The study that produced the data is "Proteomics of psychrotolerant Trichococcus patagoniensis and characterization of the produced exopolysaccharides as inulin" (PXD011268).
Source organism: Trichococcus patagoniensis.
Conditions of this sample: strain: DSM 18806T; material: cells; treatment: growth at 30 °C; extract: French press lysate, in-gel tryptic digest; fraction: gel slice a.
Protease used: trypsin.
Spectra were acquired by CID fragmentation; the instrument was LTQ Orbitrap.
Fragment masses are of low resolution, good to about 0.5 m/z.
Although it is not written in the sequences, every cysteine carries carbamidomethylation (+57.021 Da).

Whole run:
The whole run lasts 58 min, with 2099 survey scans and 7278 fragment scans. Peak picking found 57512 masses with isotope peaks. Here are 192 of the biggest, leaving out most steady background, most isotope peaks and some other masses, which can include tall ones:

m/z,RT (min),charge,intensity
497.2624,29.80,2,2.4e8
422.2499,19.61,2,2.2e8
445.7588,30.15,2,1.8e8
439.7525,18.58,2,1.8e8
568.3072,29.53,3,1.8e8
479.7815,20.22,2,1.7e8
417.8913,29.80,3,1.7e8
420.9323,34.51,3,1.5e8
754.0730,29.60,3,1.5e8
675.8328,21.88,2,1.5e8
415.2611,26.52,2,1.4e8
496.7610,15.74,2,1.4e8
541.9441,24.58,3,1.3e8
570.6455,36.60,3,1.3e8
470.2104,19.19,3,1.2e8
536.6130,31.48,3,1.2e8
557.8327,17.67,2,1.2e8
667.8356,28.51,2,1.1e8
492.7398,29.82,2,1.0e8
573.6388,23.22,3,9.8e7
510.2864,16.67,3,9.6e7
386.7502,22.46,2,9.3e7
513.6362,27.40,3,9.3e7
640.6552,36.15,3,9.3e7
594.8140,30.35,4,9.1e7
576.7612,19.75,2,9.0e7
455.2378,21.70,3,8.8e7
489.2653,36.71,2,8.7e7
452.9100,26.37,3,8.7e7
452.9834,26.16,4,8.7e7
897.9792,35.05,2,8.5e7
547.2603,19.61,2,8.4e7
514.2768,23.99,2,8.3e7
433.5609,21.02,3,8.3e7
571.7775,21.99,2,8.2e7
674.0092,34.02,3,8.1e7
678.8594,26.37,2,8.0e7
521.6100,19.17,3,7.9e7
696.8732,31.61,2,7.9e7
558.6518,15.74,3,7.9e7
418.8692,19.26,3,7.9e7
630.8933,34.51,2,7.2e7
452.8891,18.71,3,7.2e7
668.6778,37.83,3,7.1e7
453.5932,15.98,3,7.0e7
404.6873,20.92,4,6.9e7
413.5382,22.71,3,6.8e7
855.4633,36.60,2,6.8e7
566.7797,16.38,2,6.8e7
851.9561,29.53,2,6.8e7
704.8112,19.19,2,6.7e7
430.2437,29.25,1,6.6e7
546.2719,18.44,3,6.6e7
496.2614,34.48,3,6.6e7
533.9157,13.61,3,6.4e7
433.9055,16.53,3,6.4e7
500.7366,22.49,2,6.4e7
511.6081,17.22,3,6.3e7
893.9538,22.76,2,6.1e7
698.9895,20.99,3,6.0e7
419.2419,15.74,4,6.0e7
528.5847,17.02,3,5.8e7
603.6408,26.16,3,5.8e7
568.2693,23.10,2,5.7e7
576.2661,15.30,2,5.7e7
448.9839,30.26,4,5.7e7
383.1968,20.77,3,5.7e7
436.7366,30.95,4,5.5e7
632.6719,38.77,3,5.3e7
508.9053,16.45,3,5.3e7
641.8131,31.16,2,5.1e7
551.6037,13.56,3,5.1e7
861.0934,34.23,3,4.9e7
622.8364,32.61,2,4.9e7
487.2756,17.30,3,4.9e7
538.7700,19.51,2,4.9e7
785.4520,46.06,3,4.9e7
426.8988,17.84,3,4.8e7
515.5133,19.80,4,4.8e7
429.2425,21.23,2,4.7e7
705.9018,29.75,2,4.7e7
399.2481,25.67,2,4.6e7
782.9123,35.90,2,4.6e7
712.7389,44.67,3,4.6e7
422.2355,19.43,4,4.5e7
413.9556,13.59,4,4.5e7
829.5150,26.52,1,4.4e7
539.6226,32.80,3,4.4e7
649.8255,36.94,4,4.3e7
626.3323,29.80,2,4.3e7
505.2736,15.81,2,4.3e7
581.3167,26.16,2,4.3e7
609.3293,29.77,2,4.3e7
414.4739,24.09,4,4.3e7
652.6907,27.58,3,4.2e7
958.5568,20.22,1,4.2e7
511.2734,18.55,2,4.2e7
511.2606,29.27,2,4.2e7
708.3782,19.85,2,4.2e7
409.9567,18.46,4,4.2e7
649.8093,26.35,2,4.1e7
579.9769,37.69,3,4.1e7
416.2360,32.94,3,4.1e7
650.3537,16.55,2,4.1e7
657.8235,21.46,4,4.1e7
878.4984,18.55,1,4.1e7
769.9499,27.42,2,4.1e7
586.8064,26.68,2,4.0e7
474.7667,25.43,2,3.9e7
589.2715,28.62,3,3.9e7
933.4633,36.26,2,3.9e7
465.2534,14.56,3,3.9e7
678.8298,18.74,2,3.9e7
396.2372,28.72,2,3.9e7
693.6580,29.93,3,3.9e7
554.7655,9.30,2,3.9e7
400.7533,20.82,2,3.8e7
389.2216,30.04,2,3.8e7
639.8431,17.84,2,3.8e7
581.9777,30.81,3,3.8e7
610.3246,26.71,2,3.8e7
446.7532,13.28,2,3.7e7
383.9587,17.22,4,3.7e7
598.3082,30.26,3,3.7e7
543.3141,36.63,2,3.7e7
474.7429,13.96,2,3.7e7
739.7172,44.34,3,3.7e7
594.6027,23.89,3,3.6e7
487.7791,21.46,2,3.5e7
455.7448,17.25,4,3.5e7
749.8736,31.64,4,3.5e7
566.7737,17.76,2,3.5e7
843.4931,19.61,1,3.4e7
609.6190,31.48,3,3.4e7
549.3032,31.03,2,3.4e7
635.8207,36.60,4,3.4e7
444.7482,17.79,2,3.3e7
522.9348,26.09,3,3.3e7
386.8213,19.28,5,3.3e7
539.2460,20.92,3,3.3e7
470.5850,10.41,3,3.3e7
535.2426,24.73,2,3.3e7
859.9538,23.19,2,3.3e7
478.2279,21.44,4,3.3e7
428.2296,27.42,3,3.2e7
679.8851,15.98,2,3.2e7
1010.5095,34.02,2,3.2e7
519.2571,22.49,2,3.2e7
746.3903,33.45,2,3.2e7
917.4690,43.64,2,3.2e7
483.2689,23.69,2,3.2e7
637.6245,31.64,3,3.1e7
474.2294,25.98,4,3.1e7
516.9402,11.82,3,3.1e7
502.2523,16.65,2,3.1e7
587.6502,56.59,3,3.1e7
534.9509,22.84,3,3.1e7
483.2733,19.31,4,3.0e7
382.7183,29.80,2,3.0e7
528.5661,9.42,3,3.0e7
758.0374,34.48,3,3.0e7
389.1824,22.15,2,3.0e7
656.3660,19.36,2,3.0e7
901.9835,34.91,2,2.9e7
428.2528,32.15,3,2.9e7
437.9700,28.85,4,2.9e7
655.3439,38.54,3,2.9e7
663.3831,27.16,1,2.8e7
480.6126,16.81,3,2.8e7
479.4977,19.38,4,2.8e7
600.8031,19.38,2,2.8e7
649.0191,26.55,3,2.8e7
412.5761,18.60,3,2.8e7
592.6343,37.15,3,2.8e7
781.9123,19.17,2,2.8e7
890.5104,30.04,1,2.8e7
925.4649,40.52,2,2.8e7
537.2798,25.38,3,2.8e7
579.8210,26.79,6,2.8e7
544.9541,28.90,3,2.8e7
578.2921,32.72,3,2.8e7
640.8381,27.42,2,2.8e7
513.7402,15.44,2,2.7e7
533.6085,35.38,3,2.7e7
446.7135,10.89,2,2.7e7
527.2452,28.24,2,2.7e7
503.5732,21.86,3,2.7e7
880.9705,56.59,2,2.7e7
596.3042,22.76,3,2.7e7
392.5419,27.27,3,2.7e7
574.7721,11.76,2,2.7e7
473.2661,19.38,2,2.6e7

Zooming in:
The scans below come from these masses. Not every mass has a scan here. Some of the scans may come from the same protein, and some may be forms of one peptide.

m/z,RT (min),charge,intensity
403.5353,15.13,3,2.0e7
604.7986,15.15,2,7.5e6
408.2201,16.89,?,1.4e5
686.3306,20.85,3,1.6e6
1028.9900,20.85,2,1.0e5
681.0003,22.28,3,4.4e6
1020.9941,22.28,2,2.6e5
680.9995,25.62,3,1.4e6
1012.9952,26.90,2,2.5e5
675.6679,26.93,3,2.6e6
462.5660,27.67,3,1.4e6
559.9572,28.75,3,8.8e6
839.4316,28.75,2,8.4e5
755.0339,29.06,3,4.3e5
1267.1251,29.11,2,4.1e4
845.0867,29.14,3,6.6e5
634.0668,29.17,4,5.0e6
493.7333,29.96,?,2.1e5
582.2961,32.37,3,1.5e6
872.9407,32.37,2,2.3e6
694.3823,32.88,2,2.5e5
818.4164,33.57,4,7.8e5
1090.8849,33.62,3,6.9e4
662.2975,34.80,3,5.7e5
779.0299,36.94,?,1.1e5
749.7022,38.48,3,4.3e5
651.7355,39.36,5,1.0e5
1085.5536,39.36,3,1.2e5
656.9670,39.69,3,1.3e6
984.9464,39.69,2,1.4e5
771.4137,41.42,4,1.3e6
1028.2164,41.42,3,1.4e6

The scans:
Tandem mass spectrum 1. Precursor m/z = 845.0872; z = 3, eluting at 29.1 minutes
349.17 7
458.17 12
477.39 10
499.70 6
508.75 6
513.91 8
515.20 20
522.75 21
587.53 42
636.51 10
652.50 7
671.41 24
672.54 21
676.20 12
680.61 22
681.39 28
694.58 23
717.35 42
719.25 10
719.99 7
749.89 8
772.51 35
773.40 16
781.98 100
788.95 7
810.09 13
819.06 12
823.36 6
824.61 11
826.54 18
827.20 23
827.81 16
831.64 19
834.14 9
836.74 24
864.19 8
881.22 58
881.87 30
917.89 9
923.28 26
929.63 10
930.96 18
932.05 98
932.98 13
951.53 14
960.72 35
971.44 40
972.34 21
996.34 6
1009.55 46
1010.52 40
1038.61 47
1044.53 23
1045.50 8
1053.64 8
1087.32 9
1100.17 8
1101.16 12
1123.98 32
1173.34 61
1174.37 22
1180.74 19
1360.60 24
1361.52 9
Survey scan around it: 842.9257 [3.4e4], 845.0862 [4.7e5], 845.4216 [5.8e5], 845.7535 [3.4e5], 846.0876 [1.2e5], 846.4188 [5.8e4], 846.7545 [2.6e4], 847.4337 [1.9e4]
Annotated peaks: 458.17 y(4) | 515.20 y(5) | 671.41 y(7) | 772.51 y(8) | 971.44 y(11) | 1360.60 y(14) | 680.61 y(14)++ | 929.63 y(19)++ | 676.20 b(6) | 1044.53 b(10) | 522.75 b(10)++ | 1173.34 b(11) | 587.53 b(11)++ | 717.35 b(13)++ | 781.98 b(14)++ | 881.87 b(17)++ | 932.05 b(18)++ | 960.72 b(19)++ | 1038.61 b(21)++ | 951.53 b(19)-H2O++ | 1123.98 y(22)++ or b(23)++ | 972.34 y(11) isotope | 1045.50 b(10) isotope | 1174.37 b(11) isotope | 1361.52 y(14) isotope
Rank 1: AESHNHPSAIEPYEGAATGVGGIIR (confident, 99%)
Source protein: Phosphoribosylformylglycinamidine synthase subunit PurL (purL, A0A2T5IIH5)

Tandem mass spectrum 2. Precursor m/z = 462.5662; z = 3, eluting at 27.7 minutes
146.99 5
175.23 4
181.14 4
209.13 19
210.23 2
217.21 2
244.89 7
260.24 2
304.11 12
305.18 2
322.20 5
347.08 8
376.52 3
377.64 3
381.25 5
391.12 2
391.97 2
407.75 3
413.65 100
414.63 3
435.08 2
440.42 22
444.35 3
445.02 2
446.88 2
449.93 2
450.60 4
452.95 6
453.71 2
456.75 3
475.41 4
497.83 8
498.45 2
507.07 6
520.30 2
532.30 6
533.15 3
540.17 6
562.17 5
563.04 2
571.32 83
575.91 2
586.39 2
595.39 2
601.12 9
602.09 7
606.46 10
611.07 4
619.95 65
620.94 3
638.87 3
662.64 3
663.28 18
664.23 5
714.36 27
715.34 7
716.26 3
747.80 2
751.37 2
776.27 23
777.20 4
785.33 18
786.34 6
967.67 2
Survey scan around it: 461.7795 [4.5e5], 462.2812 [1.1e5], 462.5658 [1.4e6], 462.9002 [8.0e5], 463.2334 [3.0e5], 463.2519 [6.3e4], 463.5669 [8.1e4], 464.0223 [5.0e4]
Annotated peaks: 347.08 y(3) | 751.37 y(6) | 440.42 y(7)++ | 497.83 y(8)++ | 571.32 y(9)++ | 619.95 y(10)++ | 413.65 y(10)+++ | 244.89 b(2) | 507.07 b(4) | 520.30 b(8)++ | 606.46 b(10)++
Rank 1: FPFDKFEKGDR (confident, 99%)
Source protein: Carbamoyl-phosphate synthase large subunit (C8U37_11389, A0A2T5IIM5)

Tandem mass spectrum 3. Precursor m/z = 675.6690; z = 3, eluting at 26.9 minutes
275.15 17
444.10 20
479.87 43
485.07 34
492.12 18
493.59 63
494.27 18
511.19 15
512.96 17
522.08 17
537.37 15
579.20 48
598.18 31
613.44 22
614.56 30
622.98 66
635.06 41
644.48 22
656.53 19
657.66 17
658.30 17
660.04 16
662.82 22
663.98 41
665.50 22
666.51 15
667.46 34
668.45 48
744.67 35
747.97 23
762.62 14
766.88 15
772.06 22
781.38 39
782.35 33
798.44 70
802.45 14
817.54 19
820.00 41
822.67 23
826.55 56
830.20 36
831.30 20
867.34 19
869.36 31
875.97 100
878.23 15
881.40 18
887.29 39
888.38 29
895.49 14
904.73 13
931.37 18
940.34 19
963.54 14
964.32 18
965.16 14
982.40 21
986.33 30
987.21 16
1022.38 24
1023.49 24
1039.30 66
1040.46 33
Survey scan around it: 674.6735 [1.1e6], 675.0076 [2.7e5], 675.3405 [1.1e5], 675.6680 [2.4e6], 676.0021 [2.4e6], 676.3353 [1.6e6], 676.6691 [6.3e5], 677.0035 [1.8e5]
Annotated peaks: 275.15 y(3) | 537.37 y(5) | 668.45 y(6) | 781.38 y(7) | 982.40 y(9) | 1039.30 y(10) | 598.18 y(12)++ | 830.20 b(8) | 887.29 b(9) | 444.10 b(9)++ | 986.33 b(10) | 493.59 b(10)++ | 522.08 b(11)++ | 579.20 b(12)++ | 622.98 b(13)++ | 744.67 b(15)++ | 826.55 b(16)++ | 875.97 b(17)++ | 904.73 b(18)++ | 940.34 b(19)++ | 964.32 y(9)-H2O | 895.49 b(18)-H2O++ | 831.30 b(8) isotope | 965.16 y(9)-H2O isotope | 987.21 b(10) isotope | 1040.46 y(10) isotope
Rank 1: DMQKGQAAGVGNSIMYVGAK (confident, 99%)
Source protein: Phosphoribosylformylglycinamidine synthase subunit PurL (purL, A0A2T5IIH5)

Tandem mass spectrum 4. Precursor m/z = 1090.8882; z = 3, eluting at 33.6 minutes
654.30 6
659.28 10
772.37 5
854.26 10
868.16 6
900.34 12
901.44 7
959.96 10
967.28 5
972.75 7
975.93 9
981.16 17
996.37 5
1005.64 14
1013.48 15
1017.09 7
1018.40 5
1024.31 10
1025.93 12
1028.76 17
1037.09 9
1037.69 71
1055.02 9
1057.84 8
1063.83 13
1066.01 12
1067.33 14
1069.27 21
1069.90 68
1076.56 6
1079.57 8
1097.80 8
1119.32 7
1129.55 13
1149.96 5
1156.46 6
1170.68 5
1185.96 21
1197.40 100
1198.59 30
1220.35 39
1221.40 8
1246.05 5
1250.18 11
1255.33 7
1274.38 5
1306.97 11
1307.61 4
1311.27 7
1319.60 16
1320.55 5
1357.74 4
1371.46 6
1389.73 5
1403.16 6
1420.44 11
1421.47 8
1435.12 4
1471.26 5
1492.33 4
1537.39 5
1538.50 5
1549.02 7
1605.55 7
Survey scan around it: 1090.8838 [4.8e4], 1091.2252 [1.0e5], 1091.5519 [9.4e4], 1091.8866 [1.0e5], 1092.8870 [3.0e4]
Annotated peaks: 659.28 y(5) | 772.37 y(6) | 1220.35 y(10) | 1319.60 y(11) | 1037.69 y(18)++ | 1129.55 y(20)++ | 1389.73 y(25)++ | 1471.26 y(26)++ | 981.16 y(26)+++ | 1024.31 y(27)+++ | 900.34 b(8) | 1013.48 b(9) | 1197.40 b(11) | 1025.93 b(19)++ | 1076.56 b(20)++ | 1149.96 b(21)++ | 1250.18 b(23)++ | 1306.97 b(24)++ | 1435.12 b(26)++ | 1492.33 b(27)++ | 996.37 b(9)-NH3 | 1017.09 b(19)-H2O++ | 1185.96 y(21)++ or b(22)++ | 1198.59 b(11) isotope | 1221.40 y(10) isotope | 1320.55 y(11) isotope
Rank 1: SLEYGVNHLALPKDQGQTVTM[Oxidation]AEIEQNIR (confident, 99%)
Source protein: Carbamoyl-phosphate synthase large subunit (C8U37_11389, A0A2T5IIM5)

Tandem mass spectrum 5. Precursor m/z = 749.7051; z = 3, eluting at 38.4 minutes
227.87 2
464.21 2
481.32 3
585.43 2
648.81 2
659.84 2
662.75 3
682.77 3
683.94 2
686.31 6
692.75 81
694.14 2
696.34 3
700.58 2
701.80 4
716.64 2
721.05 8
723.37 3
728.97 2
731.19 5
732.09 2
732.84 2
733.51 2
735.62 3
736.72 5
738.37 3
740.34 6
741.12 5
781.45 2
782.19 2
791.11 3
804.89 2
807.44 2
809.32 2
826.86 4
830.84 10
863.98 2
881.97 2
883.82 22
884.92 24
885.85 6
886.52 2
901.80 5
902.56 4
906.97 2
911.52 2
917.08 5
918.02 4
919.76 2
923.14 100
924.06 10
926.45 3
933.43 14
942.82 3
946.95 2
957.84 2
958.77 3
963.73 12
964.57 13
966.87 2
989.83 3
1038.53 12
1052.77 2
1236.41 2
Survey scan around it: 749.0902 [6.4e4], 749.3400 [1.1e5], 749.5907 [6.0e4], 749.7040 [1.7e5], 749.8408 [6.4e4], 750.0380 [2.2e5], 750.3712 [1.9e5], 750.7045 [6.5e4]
Annotated peaks: 826.86 y(14)++ | 883.82 y(15)++ | 933.43 y(16)++ | 1038.53 y(18)++ | 692.75 y(18)+++ | 481.32 b(5) | 464.21 b(5)-NH3
Rank 1: GNPLVNAM[Oxidation]CVGLIDQKDMQK (likely, 80%); else GNPLVNAMCVGLIDQKDM[Oxidation]QK (unlikely, 10%)
Source protein: Phosphoribosylformylglycinamidine synthase subunit PurL (purL, A0A2T5IIH5)

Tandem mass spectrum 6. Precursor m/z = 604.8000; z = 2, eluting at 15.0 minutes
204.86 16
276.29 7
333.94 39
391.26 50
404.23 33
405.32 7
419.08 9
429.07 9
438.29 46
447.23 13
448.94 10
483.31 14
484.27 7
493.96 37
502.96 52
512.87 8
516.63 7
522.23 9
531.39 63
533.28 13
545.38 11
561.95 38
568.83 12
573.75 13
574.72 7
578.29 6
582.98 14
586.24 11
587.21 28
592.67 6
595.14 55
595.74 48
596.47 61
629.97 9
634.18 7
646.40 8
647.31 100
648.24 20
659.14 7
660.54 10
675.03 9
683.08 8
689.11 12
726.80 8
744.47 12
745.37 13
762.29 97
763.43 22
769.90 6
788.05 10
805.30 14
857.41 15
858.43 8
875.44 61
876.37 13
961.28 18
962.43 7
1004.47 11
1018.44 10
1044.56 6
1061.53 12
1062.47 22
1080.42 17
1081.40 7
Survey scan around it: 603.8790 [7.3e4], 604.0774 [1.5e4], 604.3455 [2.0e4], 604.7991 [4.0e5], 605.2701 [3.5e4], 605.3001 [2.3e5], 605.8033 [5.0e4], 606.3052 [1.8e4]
Annotated peaks: 404.23 y(3) | 533.28 y(4) | 647.31 y(5) | 762.29 y(6) | 875.44 y(7) | 438.29 y(7)++ | 1004.47 y(8) | 502.96 y(8)++ | 1061.53 y(9) | 531.39 y(9)++ | 333.94 b(3) | 447.23 b(4) | 805.30 b(7) | 961.28 b(8) | 1062.47 b(9) | 857.41 y(7)-H2O | 429.07 b(4)-H2O | 659.14 b(6)-NH3 | 419.08 a(4) | 595.74 prec-H2O++ | 405.32 y(3) isotope | 648.24 y(5) isotope | 763.43 y(6) isotope | 858.43 y(7)-H2O isotope | 876.37 y(7) isotope | 962.43 b(8) isotope
Rank 1: FGELDNERTK (confident, 99%)
Source protein: Phosphoribosylformylglycinamidine synthase subunit PurL (purL, A0A2T5IIH5)

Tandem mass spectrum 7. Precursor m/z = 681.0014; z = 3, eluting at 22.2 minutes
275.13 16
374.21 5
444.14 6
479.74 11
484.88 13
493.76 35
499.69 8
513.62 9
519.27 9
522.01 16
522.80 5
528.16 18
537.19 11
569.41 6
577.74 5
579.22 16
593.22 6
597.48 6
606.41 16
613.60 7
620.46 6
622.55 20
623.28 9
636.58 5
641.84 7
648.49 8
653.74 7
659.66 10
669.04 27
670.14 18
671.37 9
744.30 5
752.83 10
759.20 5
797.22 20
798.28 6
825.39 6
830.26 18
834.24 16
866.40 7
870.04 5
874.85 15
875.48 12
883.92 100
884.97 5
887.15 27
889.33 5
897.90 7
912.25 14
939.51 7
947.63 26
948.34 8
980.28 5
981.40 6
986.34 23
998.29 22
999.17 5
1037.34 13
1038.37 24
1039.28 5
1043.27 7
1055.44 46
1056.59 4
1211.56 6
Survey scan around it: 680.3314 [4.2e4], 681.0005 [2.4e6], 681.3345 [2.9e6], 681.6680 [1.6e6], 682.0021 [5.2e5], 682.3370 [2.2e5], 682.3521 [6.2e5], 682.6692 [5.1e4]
Compared with scan 3, this peptide measures about 16.00 Da heavier. The peaks in common include that scan's b(9)++, b(10), b(10)++, b(11)++, b(12)++, b(13)++, y(3) and y(5). Shifted by that mass, divided by the ion's charge: scan 3's b(15)++ to 752.83, b(17)++ to 883.92, b(18)++ to 912.25, y(7) to 797.22, y(9) to 998.29.
Annotated peaks: 275.13 y(3) | 374.21 y(4) | 537.19 y(5) | 797.22 y(7) | 998.29 y(9) | 499.69 y(9)++ | 1055.44 y(10) | 528.16 y(10)++ | 577.74 y(11)++ | 1211.56 y(12) | 606.41 y(12)++ | 641.84 y(13)++ | 897.90 y(18)++ | 759.20 b(7) | 830.26 b(8) | 887.15 b(9) | 444.14 b(9)++ | 986.34 b(10) | 493.76 b(10)++ | 1043.27 b(11) | 522.01 b(11)++ | 579.22 b(12)++ | 622.55 b(13)++ | 752.83 b(15)++ | 883.92 b(17)++ | 912.25 b(18)++ | 947.63 b(19)++ | 866.40 y(8)-H2O | 980.28 y(9)-H2O | 981.40 y(9)-NH3 | 1038.37 y(10)-NH3 | 874.85 b(17)-H2O++ | 519.27 y(5)-H2O or y(10)-H2O++ | 834.24 b(16)++ or y(17)++ | 798.28 y(7) isotope | 999.17 y(9) isotope | 1039.28 y(10)-NH3 isotope | 1056.59 y(10) isotope
Rank 1: DMQKGQAAGVGNSIM[Oxidation]YVGAK (confident, 99%)
Source protein: Phosphoribosylformylglycinamidine synthase subunit PurL (purL, A0A2T5IIH5)

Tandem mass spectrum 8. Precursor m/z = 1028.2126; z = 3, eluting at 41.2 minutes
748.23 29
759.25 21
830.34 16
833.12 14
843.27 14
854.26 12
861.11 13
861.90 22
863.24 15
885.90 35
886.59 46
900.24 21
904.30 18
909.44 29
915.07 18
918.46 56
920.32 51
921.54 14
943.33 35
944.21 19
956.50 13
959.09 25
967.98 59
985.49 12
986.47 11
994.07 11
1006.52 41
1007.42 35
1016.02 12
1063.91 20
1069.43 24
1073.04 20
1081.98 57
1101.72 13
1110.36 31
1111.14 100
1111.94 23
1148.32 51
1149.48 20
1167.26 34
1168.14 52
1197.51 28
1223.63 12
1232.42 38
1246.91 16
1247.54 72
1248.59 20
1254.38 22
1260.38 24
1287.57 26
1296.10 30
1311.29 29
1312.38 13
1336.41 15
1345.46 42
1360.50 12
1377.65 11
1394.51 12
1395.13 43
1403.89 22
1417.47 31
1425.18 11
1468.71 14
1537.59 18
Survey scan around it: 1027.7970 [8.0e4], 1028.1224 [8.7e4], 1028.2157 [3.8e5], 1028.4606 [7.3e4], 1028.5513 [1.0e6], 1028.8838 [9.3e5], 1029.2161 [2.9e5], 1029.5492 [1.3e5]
Annotated peaks: 748.23 y(7) | 863.24 y(8) | 920.32 y(9) | 1148.32 y(11) | 1247.54 y(12) | 1360.50 y(13) | 1417.47 y(14) | 915.07 y(19)++ | 943.33 y(20)++ | 1063.91 y(22)++ | 956.50 b(9) | 1069.43 b(10) | 1197.51 b(11) | 1537.59 b(15) | 861.90 b(18)++ | 918.46 b(19)++ | 967.98 b(20)++ | 1081.98 b(22)++ | 1110.36 b(23)++ | 1168.14 b(24)++ | 1345.46 b(28)++ | 1395.13 b(29)++ | 909.44 b(19)-H2O++ | 1073.04 b(22)-H2O++ | 1254.38 y(26)++ or b(12) | 1296.10 b(27)++ or y(27)-H2O++ | 1468.71 b(30)++ or y(30)-H2O++ | 1149.48 y(11) isotope | 1248.59 y(12) isotope
Rank 1: KFPTTGPQVLQGPGEGAGIVDIGDGQAVVFK (confident, 99%)
Source protein: Phosphoribosylformylglycinamidine synthase subunit PurL (purL, A0A2T5IIH5)

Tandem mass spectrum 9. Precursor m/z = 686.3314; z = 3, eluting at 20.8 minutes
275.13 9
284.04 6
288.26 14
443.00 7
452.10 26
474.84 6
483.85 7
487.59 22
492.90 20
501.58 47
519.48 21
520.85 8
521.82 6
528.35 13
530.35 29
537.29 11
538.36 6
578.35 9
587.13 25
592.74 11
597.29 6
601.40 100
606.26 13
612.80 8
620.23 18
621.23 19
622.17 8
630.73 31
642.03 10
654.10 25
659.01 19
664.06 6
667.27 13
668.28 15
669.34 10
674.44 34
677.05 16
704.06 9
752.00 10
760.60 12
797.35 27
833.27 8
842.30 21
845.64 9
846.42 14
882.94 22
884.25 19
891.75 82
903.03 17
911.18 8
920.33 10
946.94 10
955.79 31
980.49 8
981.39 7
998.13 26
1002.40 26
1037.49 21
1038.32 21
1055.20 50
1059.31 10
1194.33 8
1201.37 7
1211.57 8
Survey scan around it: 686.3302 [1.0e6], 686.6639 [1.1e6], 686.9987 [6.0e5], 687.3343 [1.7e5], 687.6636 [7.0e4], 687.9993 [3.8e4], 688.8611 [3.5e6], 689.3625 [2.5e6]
Relative to scan 7, this peptide measures about 15.99 Da heavier. The peaks in common include scan 7's y(3), y(5), y(7), y(9), y(10), y(10)++, y(12) and y(12)++. Shifted by that mass, divided by the ion's charge: that scan's b(8) to 846.42, b(9)++ to 452.10, b(10) to 1002.40, b(10)++ to 501.58, b(11) to 1059.31.
Annotated peaks: 275.13 y(3) | 537.29 y(5) | 797.35 y(7) | 884.25 y(8) | 998.13 y(9) | 1055.20 y(10) | 528.35 y(10)++ | 1211.57 y(12) | 606.26 y(12)++ | 704.06 b(6) | 846.42 b(8) | 452.10 b(9)++ | 1002.40 b(10) | 501.58 b(10)++ | 1059.31 b(11) | 530.35 b(11)++ | 587.13 b(12)++ | 630.73 b(13)++ | 842.30 b(16)++ | 891.75 b(17)++ | 920.33 b(18)++ | 955.79 b(19)++ | 667.27 y(6)-NH3 | 597.29 y(12)-H2O++ | 833.27 b(16)-H2O++ | 882.94 b(17)-H2O++ | 946.94 b(19)-H2O++ | 642.03 y(13)++ or y(19)-H2O+++
Rank 1: DM[Oxidation]QKGQAAGVGNSIM[Oxidation]YVGAK (confident, 99%)
Source protein: Phosphoribosylformylglycinamidine synthase subunit PurL (purL, A0A2T5IIH5)

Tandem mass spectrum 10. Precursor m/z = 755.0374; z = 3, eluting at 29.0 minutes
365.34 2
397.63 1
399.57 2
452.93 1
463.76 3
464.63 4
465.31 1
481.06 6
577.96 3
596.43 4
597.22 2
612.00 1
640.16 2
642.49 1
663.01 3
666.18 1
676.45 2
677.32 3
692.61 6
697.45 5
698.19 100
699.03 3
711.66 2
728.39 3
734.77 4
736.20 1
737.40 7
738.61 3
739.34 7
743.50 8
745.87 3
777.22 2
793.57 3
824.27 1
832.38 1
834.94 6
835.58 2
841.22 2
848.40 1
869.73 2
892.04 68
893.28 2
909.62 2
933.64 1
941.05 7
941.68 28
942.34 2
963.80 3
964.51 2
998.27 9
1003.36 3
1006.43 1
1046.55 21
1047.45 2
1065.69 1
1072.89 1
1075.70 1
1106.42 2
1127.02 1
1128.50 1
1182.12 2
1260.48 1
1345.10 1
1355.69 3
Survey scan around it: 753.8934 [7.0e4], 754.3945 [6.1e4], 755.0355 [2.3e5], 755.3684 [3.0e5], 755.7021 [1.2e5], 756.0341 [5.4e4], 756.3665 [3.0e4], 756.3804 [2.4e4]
Annotated peaks: 793.57 y(6) | 596.43 y(10)++ | 834.94 y(14)++ | 892.04 y(15)++ | 941.68 y(16)++ | 998.27 y(17)++ | 1046.55 y(18)++ | 698.19 y(18)+++ | 1355.69 b(13)
Rank 1: GNPLVNAM[Oxidation]CVGLIDQKDM[Oxidation]QK (probable, 90%)
Source protein: Phosphoribosylformylglycinamidine synthase subunit PurL (purL, A0A2T5IIH5)

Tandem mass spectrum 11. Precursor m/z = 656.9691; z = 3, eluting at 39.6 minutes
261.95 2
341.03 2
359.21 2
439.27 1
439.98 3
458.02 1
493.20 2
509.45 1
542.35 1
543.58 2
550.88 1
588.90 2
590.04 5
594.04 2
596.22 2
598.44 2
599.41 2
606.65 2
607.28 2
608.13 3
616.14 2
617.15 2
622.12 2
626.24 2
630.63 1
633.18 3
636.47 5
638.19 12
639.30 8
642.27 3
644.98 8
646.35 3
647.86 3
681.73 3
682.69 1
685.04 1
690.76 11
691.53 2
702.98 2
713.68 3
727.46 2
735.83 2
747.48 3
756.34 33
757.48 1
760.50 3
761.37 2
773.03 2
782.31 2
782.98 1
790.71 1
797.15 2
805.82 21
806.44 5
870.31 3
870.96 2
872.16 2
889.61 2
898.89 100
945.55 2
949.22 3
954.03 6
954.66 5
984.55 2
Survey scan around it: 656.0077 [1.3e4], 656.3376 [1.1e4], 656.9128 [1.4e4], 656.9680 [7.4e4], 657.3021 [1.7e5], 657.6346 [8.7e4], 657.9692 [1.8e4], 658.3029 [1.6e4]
Annotated peaks: 607.28 y(5) | 984.55 y(8) | 690.76 y(12)++ | 756.34 y(13)++ | 805.82 y(14)++ | 870.31 y(15)++ | 898.89 y(16)++ | 642.27 b(7)-H2O
Rank 1: ATGEVMAMGHTFEESMLK (confident, 99%)
Source protein: Carbamoyl-phosphate synthase large subunit (C8U37_11389, A0A2T5IIM5)

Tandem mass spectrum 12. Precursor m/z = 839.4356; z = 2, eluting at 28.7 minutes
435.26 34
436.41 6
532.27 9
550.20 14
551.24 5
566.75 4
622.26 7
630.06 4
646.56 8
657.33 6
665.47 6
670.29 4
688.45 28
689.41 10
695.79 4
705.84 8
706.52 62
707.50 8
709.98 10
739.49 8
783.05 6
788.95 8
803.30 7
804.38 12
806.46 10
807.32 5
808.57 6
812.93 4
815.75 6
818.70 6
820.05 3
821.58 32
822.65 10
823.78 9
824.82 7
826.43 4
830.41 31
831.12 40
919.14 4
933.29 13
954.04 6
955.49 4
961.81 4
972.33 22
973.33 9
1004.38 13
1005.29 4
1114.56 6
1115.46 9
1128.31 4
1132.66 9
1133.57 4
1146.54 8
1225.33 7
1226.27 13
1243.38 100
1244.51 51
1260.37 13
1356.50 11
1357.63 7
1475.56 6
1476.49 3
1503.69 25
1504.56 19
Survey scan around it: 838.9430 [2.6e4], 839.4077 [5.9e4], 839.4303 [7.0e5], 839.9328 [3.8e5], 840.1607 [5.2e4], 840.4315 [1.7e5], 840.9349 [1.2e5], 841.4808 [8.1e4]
Annotated peaks: 435.26 y(3) | 550.20 y(4) | 706.52 y(5) | 821.58 y(6) | 695.79 y(11)++ | 739.49 y(12)++ | 783.05 y(13)++ | 657.33 b(6) | 972.33 b(9) | 1128.31 b(10) | 1243.38 b(11) | 1356.50 b(12) | 1503.69 b(13) | 532.27 y(4)-H2O | 688.45 y(5)-H2O | 803.30 y(6)-H2O | 804.38 y(6)-NH3 | 933.29 y(7)-NH3 | 1004.38 y(8)-NH3 | 955.49 b(9)-NH3 | 830.41 prec-H2O++ | 436.41 y(3) isotope | 551.24 y(4) isotope | 689.41 y(5)-H2O isotope | 707.50 y(5) isotope | 822.65 y(6) isotope | 973.33 b(9) isotope | 1005.29 y(8)-NH3 isotope | 1244.51 b(11) isotope | 1357.63 b(12) isotope | 1504.56 b(13) isotope
Rank 1: LSSIQQAEDRDLFR (confident, 99%)
Source protein: Carbamoyl-phosphate synthase large subunit (C8U37_11389, A0A2T5IIM5)

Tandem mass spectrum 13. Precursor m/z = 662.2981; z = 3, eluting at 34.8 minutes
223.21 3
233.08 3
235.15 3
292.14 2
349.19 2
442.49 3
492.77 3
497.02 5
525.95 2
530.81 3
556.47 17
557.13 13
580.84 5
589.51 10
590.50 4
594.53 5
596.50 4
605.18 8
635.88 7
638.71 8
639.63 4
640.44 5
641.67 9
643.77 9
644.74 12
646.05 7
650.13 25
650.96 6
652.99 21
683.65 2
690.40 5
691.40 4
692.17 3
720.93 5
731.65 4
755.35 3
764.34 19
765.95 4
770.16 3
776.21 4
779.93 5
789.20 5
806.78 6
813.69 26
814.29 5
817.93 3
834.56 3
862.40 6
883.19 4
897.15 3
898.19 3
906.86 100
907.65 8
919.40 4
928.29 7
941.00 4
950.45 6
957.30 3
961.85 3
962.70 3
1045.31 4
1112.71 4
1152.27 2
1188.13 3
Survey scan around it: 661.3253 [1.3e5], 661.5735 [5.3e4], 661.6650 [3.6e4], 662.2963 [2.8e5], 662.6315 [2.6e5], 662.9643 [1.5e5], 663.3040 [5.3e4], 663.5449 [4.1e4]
Against scan 11, this peptide measures about 15.99 Da heavier. Shifted by that mass, divided by the ion's charge: scan 11's y(13)++ to 764.34, y(14)++ to 813.69, y(16)++ to 906.86.
Annotated peaks: 764.34 y(13)++ | 813.69 y(14)++ | 906.86 y(16)++ | 638.71 y(17)+++ | 589.51 y(10)++ or y(5)-H2O
Rank 1: ATGEVM[Oxidation]AMGHTFEESMLK (probable, 90%); else ATGEVMAM[Oxidation]GHTFEESMLK (unlikely, 5%)
Source protein: Carbamoyl-phosphate synthase large subunit (C8U37_11389, A0A2T5IIM5)

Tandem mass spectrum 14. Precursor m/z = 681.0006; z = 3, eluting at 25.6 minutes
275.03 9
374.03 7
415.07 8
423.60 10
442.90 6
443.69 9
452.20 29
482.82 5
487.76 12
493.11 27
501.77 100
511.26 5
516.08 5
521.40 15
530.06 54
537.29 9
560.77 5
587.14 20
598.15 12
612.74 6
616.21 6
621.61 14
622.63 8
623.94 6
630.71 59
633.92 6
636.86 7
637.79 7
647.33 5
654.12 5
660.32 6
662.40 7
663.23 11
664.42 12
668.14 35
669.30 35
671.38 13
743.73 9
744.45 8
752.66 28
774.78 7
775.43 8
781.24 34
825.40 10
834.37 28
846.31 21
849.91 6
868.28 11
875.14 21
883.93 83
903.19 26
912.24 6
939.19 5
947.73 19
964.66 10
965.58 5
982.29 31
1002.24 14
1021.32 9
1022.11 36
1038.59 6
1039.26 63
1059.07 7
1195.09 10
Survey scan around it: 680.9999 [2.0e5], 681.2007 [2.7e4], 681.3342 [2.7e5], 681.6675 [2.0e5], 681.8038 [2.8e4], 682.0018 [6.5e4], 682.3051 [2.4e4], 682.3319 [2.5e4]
Same precursor as scan 7, but 3 min later. A modification may sit on another residue here, which would move the fragments between the two sites. The peaks in common include scan 7's b(17)++, b(18)++, b(19)++, y(3) and y(4).
Annotated peaks: 275.03 y(3) | 374.03 y(4) | 668.14 y(6) | 781.24 y(7) | 868.28 y(8) | 982.29 y(9) | 1039.26 y(10) | 598.15 y(12)++ | 633.92 y(13)++ | 846.31 b(8) | 423.60 b(8)++ | 903.19 b(9) | 452.20 b(9)++ | 1002.24 b(10) | 501.77 b(10)++ | 530.06 b(11)++ | 587.14 b(12)++ | 630.71 b(13)++ | 834.37 b(16)++ | 883.93 b(17)++ | 912.24 b(18)++ | 947.73 b(19)++ | 1021.32 y(10)-H2O | 511.26 y(10)-H2O++ | 560.77 y(11)-H2O++ | 660.32 y(14)-H2O++ | 621.61 b(13)-H2O++ | 743.73 b(15)-H2O++ | 825.40 b(16)-H2O++ | 493.11 b(10)-NH3++ or b(10)-H2O++ | 752.66 b(15)++ or y(16)-H2O++
Rank 1: DM[Oxidation]QKGQAAGVGNSIMYVGAK (confident, 99%)
Source protein: Phosphoribosylformylglycinamidine synthase subunit PurL (purL, A0A2T5IIH5)

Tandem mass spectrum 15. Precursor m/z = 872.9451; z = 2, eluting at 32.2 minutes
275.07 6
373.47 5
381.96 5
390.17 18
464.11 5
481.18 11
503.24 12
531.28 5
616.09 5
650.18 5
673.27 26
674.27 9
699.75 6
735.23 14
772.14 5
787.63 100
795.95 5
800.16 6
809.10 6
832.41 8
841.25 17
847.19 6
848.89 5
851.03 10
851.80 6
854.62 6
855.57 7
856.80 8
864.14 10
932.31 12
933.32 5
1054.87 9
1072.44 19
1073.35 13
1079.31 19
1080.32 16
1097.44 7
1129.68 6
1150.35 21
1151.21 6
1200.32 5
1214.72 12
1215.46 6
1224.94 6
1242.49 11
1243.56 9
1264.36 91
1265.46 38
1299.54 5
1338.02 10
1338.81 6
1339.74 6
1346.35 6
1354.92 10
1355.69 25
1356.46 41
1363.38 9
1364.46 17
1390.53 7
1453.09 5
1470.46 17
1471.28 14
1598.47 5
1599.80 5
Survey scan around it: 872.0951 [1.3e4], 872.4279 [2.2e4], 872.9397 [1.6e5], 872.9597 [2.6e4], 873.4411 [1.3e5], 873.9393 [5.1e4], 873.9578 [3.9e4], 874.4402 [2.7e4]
Relative to scan 10, this peptide measures about 518.21 Da lighter. Recurring here: that scan's b(13). Moved by the same mass, divided by the ion's charge: scan 10's y(6) to 275.07 (y(2) here), y(18)++ to 787.63 (y(14)++ here).
Annotated peaks: 275.07 y(2) | 390.17 y(3) | 503.24 y(4) | 616.09 y(5) | 673.27 y(6) | 932.31 y(8) | 1079.31 y(9) | 1150.35 y(10) | 1264.36 y(11) | 1363.38 y(12) | 787.63 y(14)++ | 381.96 b(4) | 481.18 b(5) | 1072.44 b(10) | 1242.49 b(12) | 1355.69 b(13) | 1470.46 b(14) | 1598.47 b(15) | 531.28 y(9)-H2O++ | 464.11 b(5)-NH3 | 864.14 prec-H2O++ | 674.27 y(6) isotope | 933.32 y(8) isotope | 1073.35 b(10) isotope | 1080.32 y(9) isotope | 1151.21 y(10) isotope | 1243.56 b(12) isotope | 1265.46 y(11) isotope | 1471.28 b(14) isotope
Rank 1: GNPLVNAM[Oxidation]CVGLIDQK (confident, 99%)
Source protein: Phosphoribosylformylglycinamidine synthase subunit PurL (purL, A0A2T5IIH5)

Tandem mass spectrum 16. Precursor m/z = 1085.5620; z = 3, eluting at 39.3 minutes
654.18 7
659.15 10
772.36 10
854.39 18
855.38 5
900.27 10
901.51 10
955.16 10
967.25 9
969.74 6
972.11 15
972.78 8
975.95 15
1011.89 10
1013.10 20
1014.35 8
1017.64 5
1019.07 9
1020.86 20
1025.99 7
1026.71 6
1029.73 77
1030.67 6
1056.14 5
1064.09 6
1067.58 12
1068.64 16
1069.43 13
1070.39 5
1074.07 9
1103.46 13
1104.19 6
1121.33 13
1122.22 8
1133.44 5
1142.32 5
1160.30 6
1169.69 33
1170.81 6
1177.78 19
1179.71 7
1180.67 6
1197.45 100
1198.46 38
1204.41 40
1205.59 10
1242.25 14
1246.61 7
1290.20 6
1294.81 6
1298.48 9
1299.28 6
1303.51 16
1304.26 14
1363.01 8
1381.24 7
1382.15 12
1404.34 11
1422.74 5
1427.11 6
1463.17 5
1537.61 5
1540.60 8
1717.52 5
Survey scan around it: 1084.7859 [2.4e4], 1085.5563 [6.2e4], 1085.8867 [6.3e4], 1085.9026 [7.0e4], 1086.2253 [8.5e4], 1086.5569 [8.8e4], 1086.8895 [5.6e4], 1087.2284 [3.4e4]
Against scan 4, the neutral mass is about 15.98 Da lighter. The peaks in common include scan 4's b(8), b(11), b(19)++, y(5) and y(6). Shifted by that mass, divided by the ion's charge: that scan's b(23)++ to 1242.25, b(26)++ to 1427.11, y(10) to 1204.41, y(11) to 1303.51, y(18)++ to 1029.73.
Annotated peaks: 659.15 y(5) | 772.36 y(6) | 901.51 y(7) | 1103.46 y(9) | 1204.41 y(10) | 1303.51 y(11) | 1404.34 y(12) | 1717.52 y(15) | 1029.73 y(18)++ | 1121.33 y(20)++ | 1246.61 y(22)++ | 1382.15 y(25)++ | 1463.17 y(26)++ | 975.95 y(26)+++ | 1019.07 y(27)+++ | 900.27 b(8) | 1197.45 b(11) | 1422.74 b(13) | 1537.61 b(14) | 1025.99 b(19)++ | 1242.25 b(23)++ | 1298.48 b(24)++ | 1363.01 b(25)++ | 1427.11 b(26)++ | 1540.60 b(28)++ | 967.25 b(18)-H2O++ | 1067.58 b(20)-H2O++ | 972.11 y(8) or y(17)-H2O++ | 1177.78 b(22)++ or y(21)++ | 1198.46 b(11) isotope | 1205.59 y(10) isotope
Rank 1: SLEYGVNHLALPKDQGQTVTMAEIEQNIR (confident, 99%)
Source protein: Carbamoyl-phosphate synthase large subunit (C8U37_11389, A0A2T5IIM5)

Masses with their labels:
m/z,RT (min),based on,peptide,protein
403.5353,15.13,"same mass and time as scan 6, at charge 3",FGELDNERTK,purL
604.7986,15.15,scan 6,FGELDNERTK,purL
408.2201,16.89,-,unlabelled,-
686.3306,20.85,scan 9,DM[Oxidation]QKGQAAGVGNSIM[Oxidation]YVGAK,purL
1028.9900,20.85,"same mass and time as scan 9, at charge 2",DM[Oxidation]QKGQAAGVGNSIM[Oxidation]YVGAK,purL
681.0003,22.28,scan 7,DMQKGQAAGVGNSIM[Oxidation]YVGAK,purL
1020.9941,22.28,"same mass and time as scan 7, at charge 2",DMQKGQAAGVGNSIM[Oxidation]YVGAK,purL
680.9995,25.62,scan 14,DM[Oxidation]QKGQAAGVGNSIMYVGAK,purL
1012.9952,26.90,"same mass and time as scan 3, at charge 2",DMQKGQAAGVGNSIMYVGAK,purL
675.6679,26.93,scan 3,DMQKGQAAGVGNSIMYVGAK,purL
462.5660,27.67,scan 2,FPFDKFEKGDR,Carbamoyl-phosphate synthase large subunit (A0A2T5IIM5)
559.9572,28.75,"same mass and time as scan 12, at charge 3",LSSIQQAEDRDLFR,Carbamoyl-phosphate synthase large subunit (A0A2T5IIM5)
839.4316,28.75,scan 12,LSSIQQAEDRDLFR,Carbamoyl-phosphate synthase large subunit (A0A2T5IIM5)
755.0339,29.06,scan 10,GNPLVNAM[Oxidation]CVGLIDQKDM[Oxidation]QK,purL
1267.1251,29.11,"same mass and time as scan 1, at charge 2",AESHNHPSAIEPYEGAATGVGGIIR,purL
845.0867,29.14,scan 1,AESHNHPSAIEPYEGAATGVGGIIR,purL
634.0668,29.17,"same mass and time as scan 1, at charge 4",AESHNHPSAIEPYEGAATGVGGIIR,purL
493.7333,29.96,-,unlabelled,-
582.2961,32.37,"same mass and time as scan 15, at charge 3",GNPLVNAM[Oxidation]CVGLIDQK,purL
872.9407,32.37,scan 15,GNPLVNAM[Oxidation]CVGLIDQK,purL
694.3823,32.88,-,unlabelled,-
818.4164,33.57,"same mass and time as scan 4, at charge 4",SLEYGVNHLALPKDQGQTVTM[Oxidation]AEIEQNIR,Carbamoyl-phosphate synthase large subunit (A0A2T5IIM5)
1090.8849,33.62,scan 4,SLEYGVNHLALPKDQGQTVTM[Oxidation]AEIEQNIR,Carbamoyl-phosphate synthase large subunit (A0A2T5IIM5)
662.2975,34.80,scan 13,ATGEVM[Oxidation]AMGHTFEESMLK (site uncertain),Carbamoyl-phosphate synthase large subunit (A0A2T5IIM5)
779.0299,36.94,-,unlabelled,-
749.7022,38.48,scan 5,GNPLVNAM[Oxidation]CVGLIDQKDMQK (site uncertain),purL
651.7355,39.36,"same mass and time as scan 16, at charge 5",SLEYGVNHLALPKDQGQTVTMAEIEQNIR,Carbamoyl-phosphate synthase large subunit (A0A2T5IIM5)
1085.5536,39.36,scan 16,SLEYGVNHLALPKDQGQTVTMAEIEQNIR,Carbamoyl-phosphate synthase large subunit (A0A2T5IIM5)
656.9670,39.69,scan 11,ATGEVMAMGHTFEESMLK,Carbamoyl-phosphate synthase large subunit (A0A2T5IIM5)
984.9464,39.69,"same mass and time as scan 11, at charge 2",ATGEVMAMGHTFEESMLK,Carbamoyl-phosphate synthase large subunit (A0A2T5IIM5)
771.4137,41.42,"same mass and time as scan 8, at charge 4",KFPTTGPQVLQGPGEGAGIVDIGDGQAVVFK,purL
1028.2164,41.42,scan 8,KFPTTGPQVLQGPGEGAGIVDIGDGQAVVFK,purL

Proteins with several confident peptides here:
- Scans 1, 3, 5, 6, 7, 8, 9, 10, 14 and 15: 6 peptides of Phosphoribosylformylglycinamidine synthase subunit PurL (purL, A0A2T5IIH5). These scans cover residues 66-121, 139-148 and 182-217 of its 742 residues.
- Scans 2, 4, 11, 12, 13 and 16: 4 peptides of Carbamoyl-phosphate synthase large subunit (C8U37_11389, A0A2T5IIM5). These scans cover residues 120-133, 360-370, 378-395 and 399-427 of its 483 residues.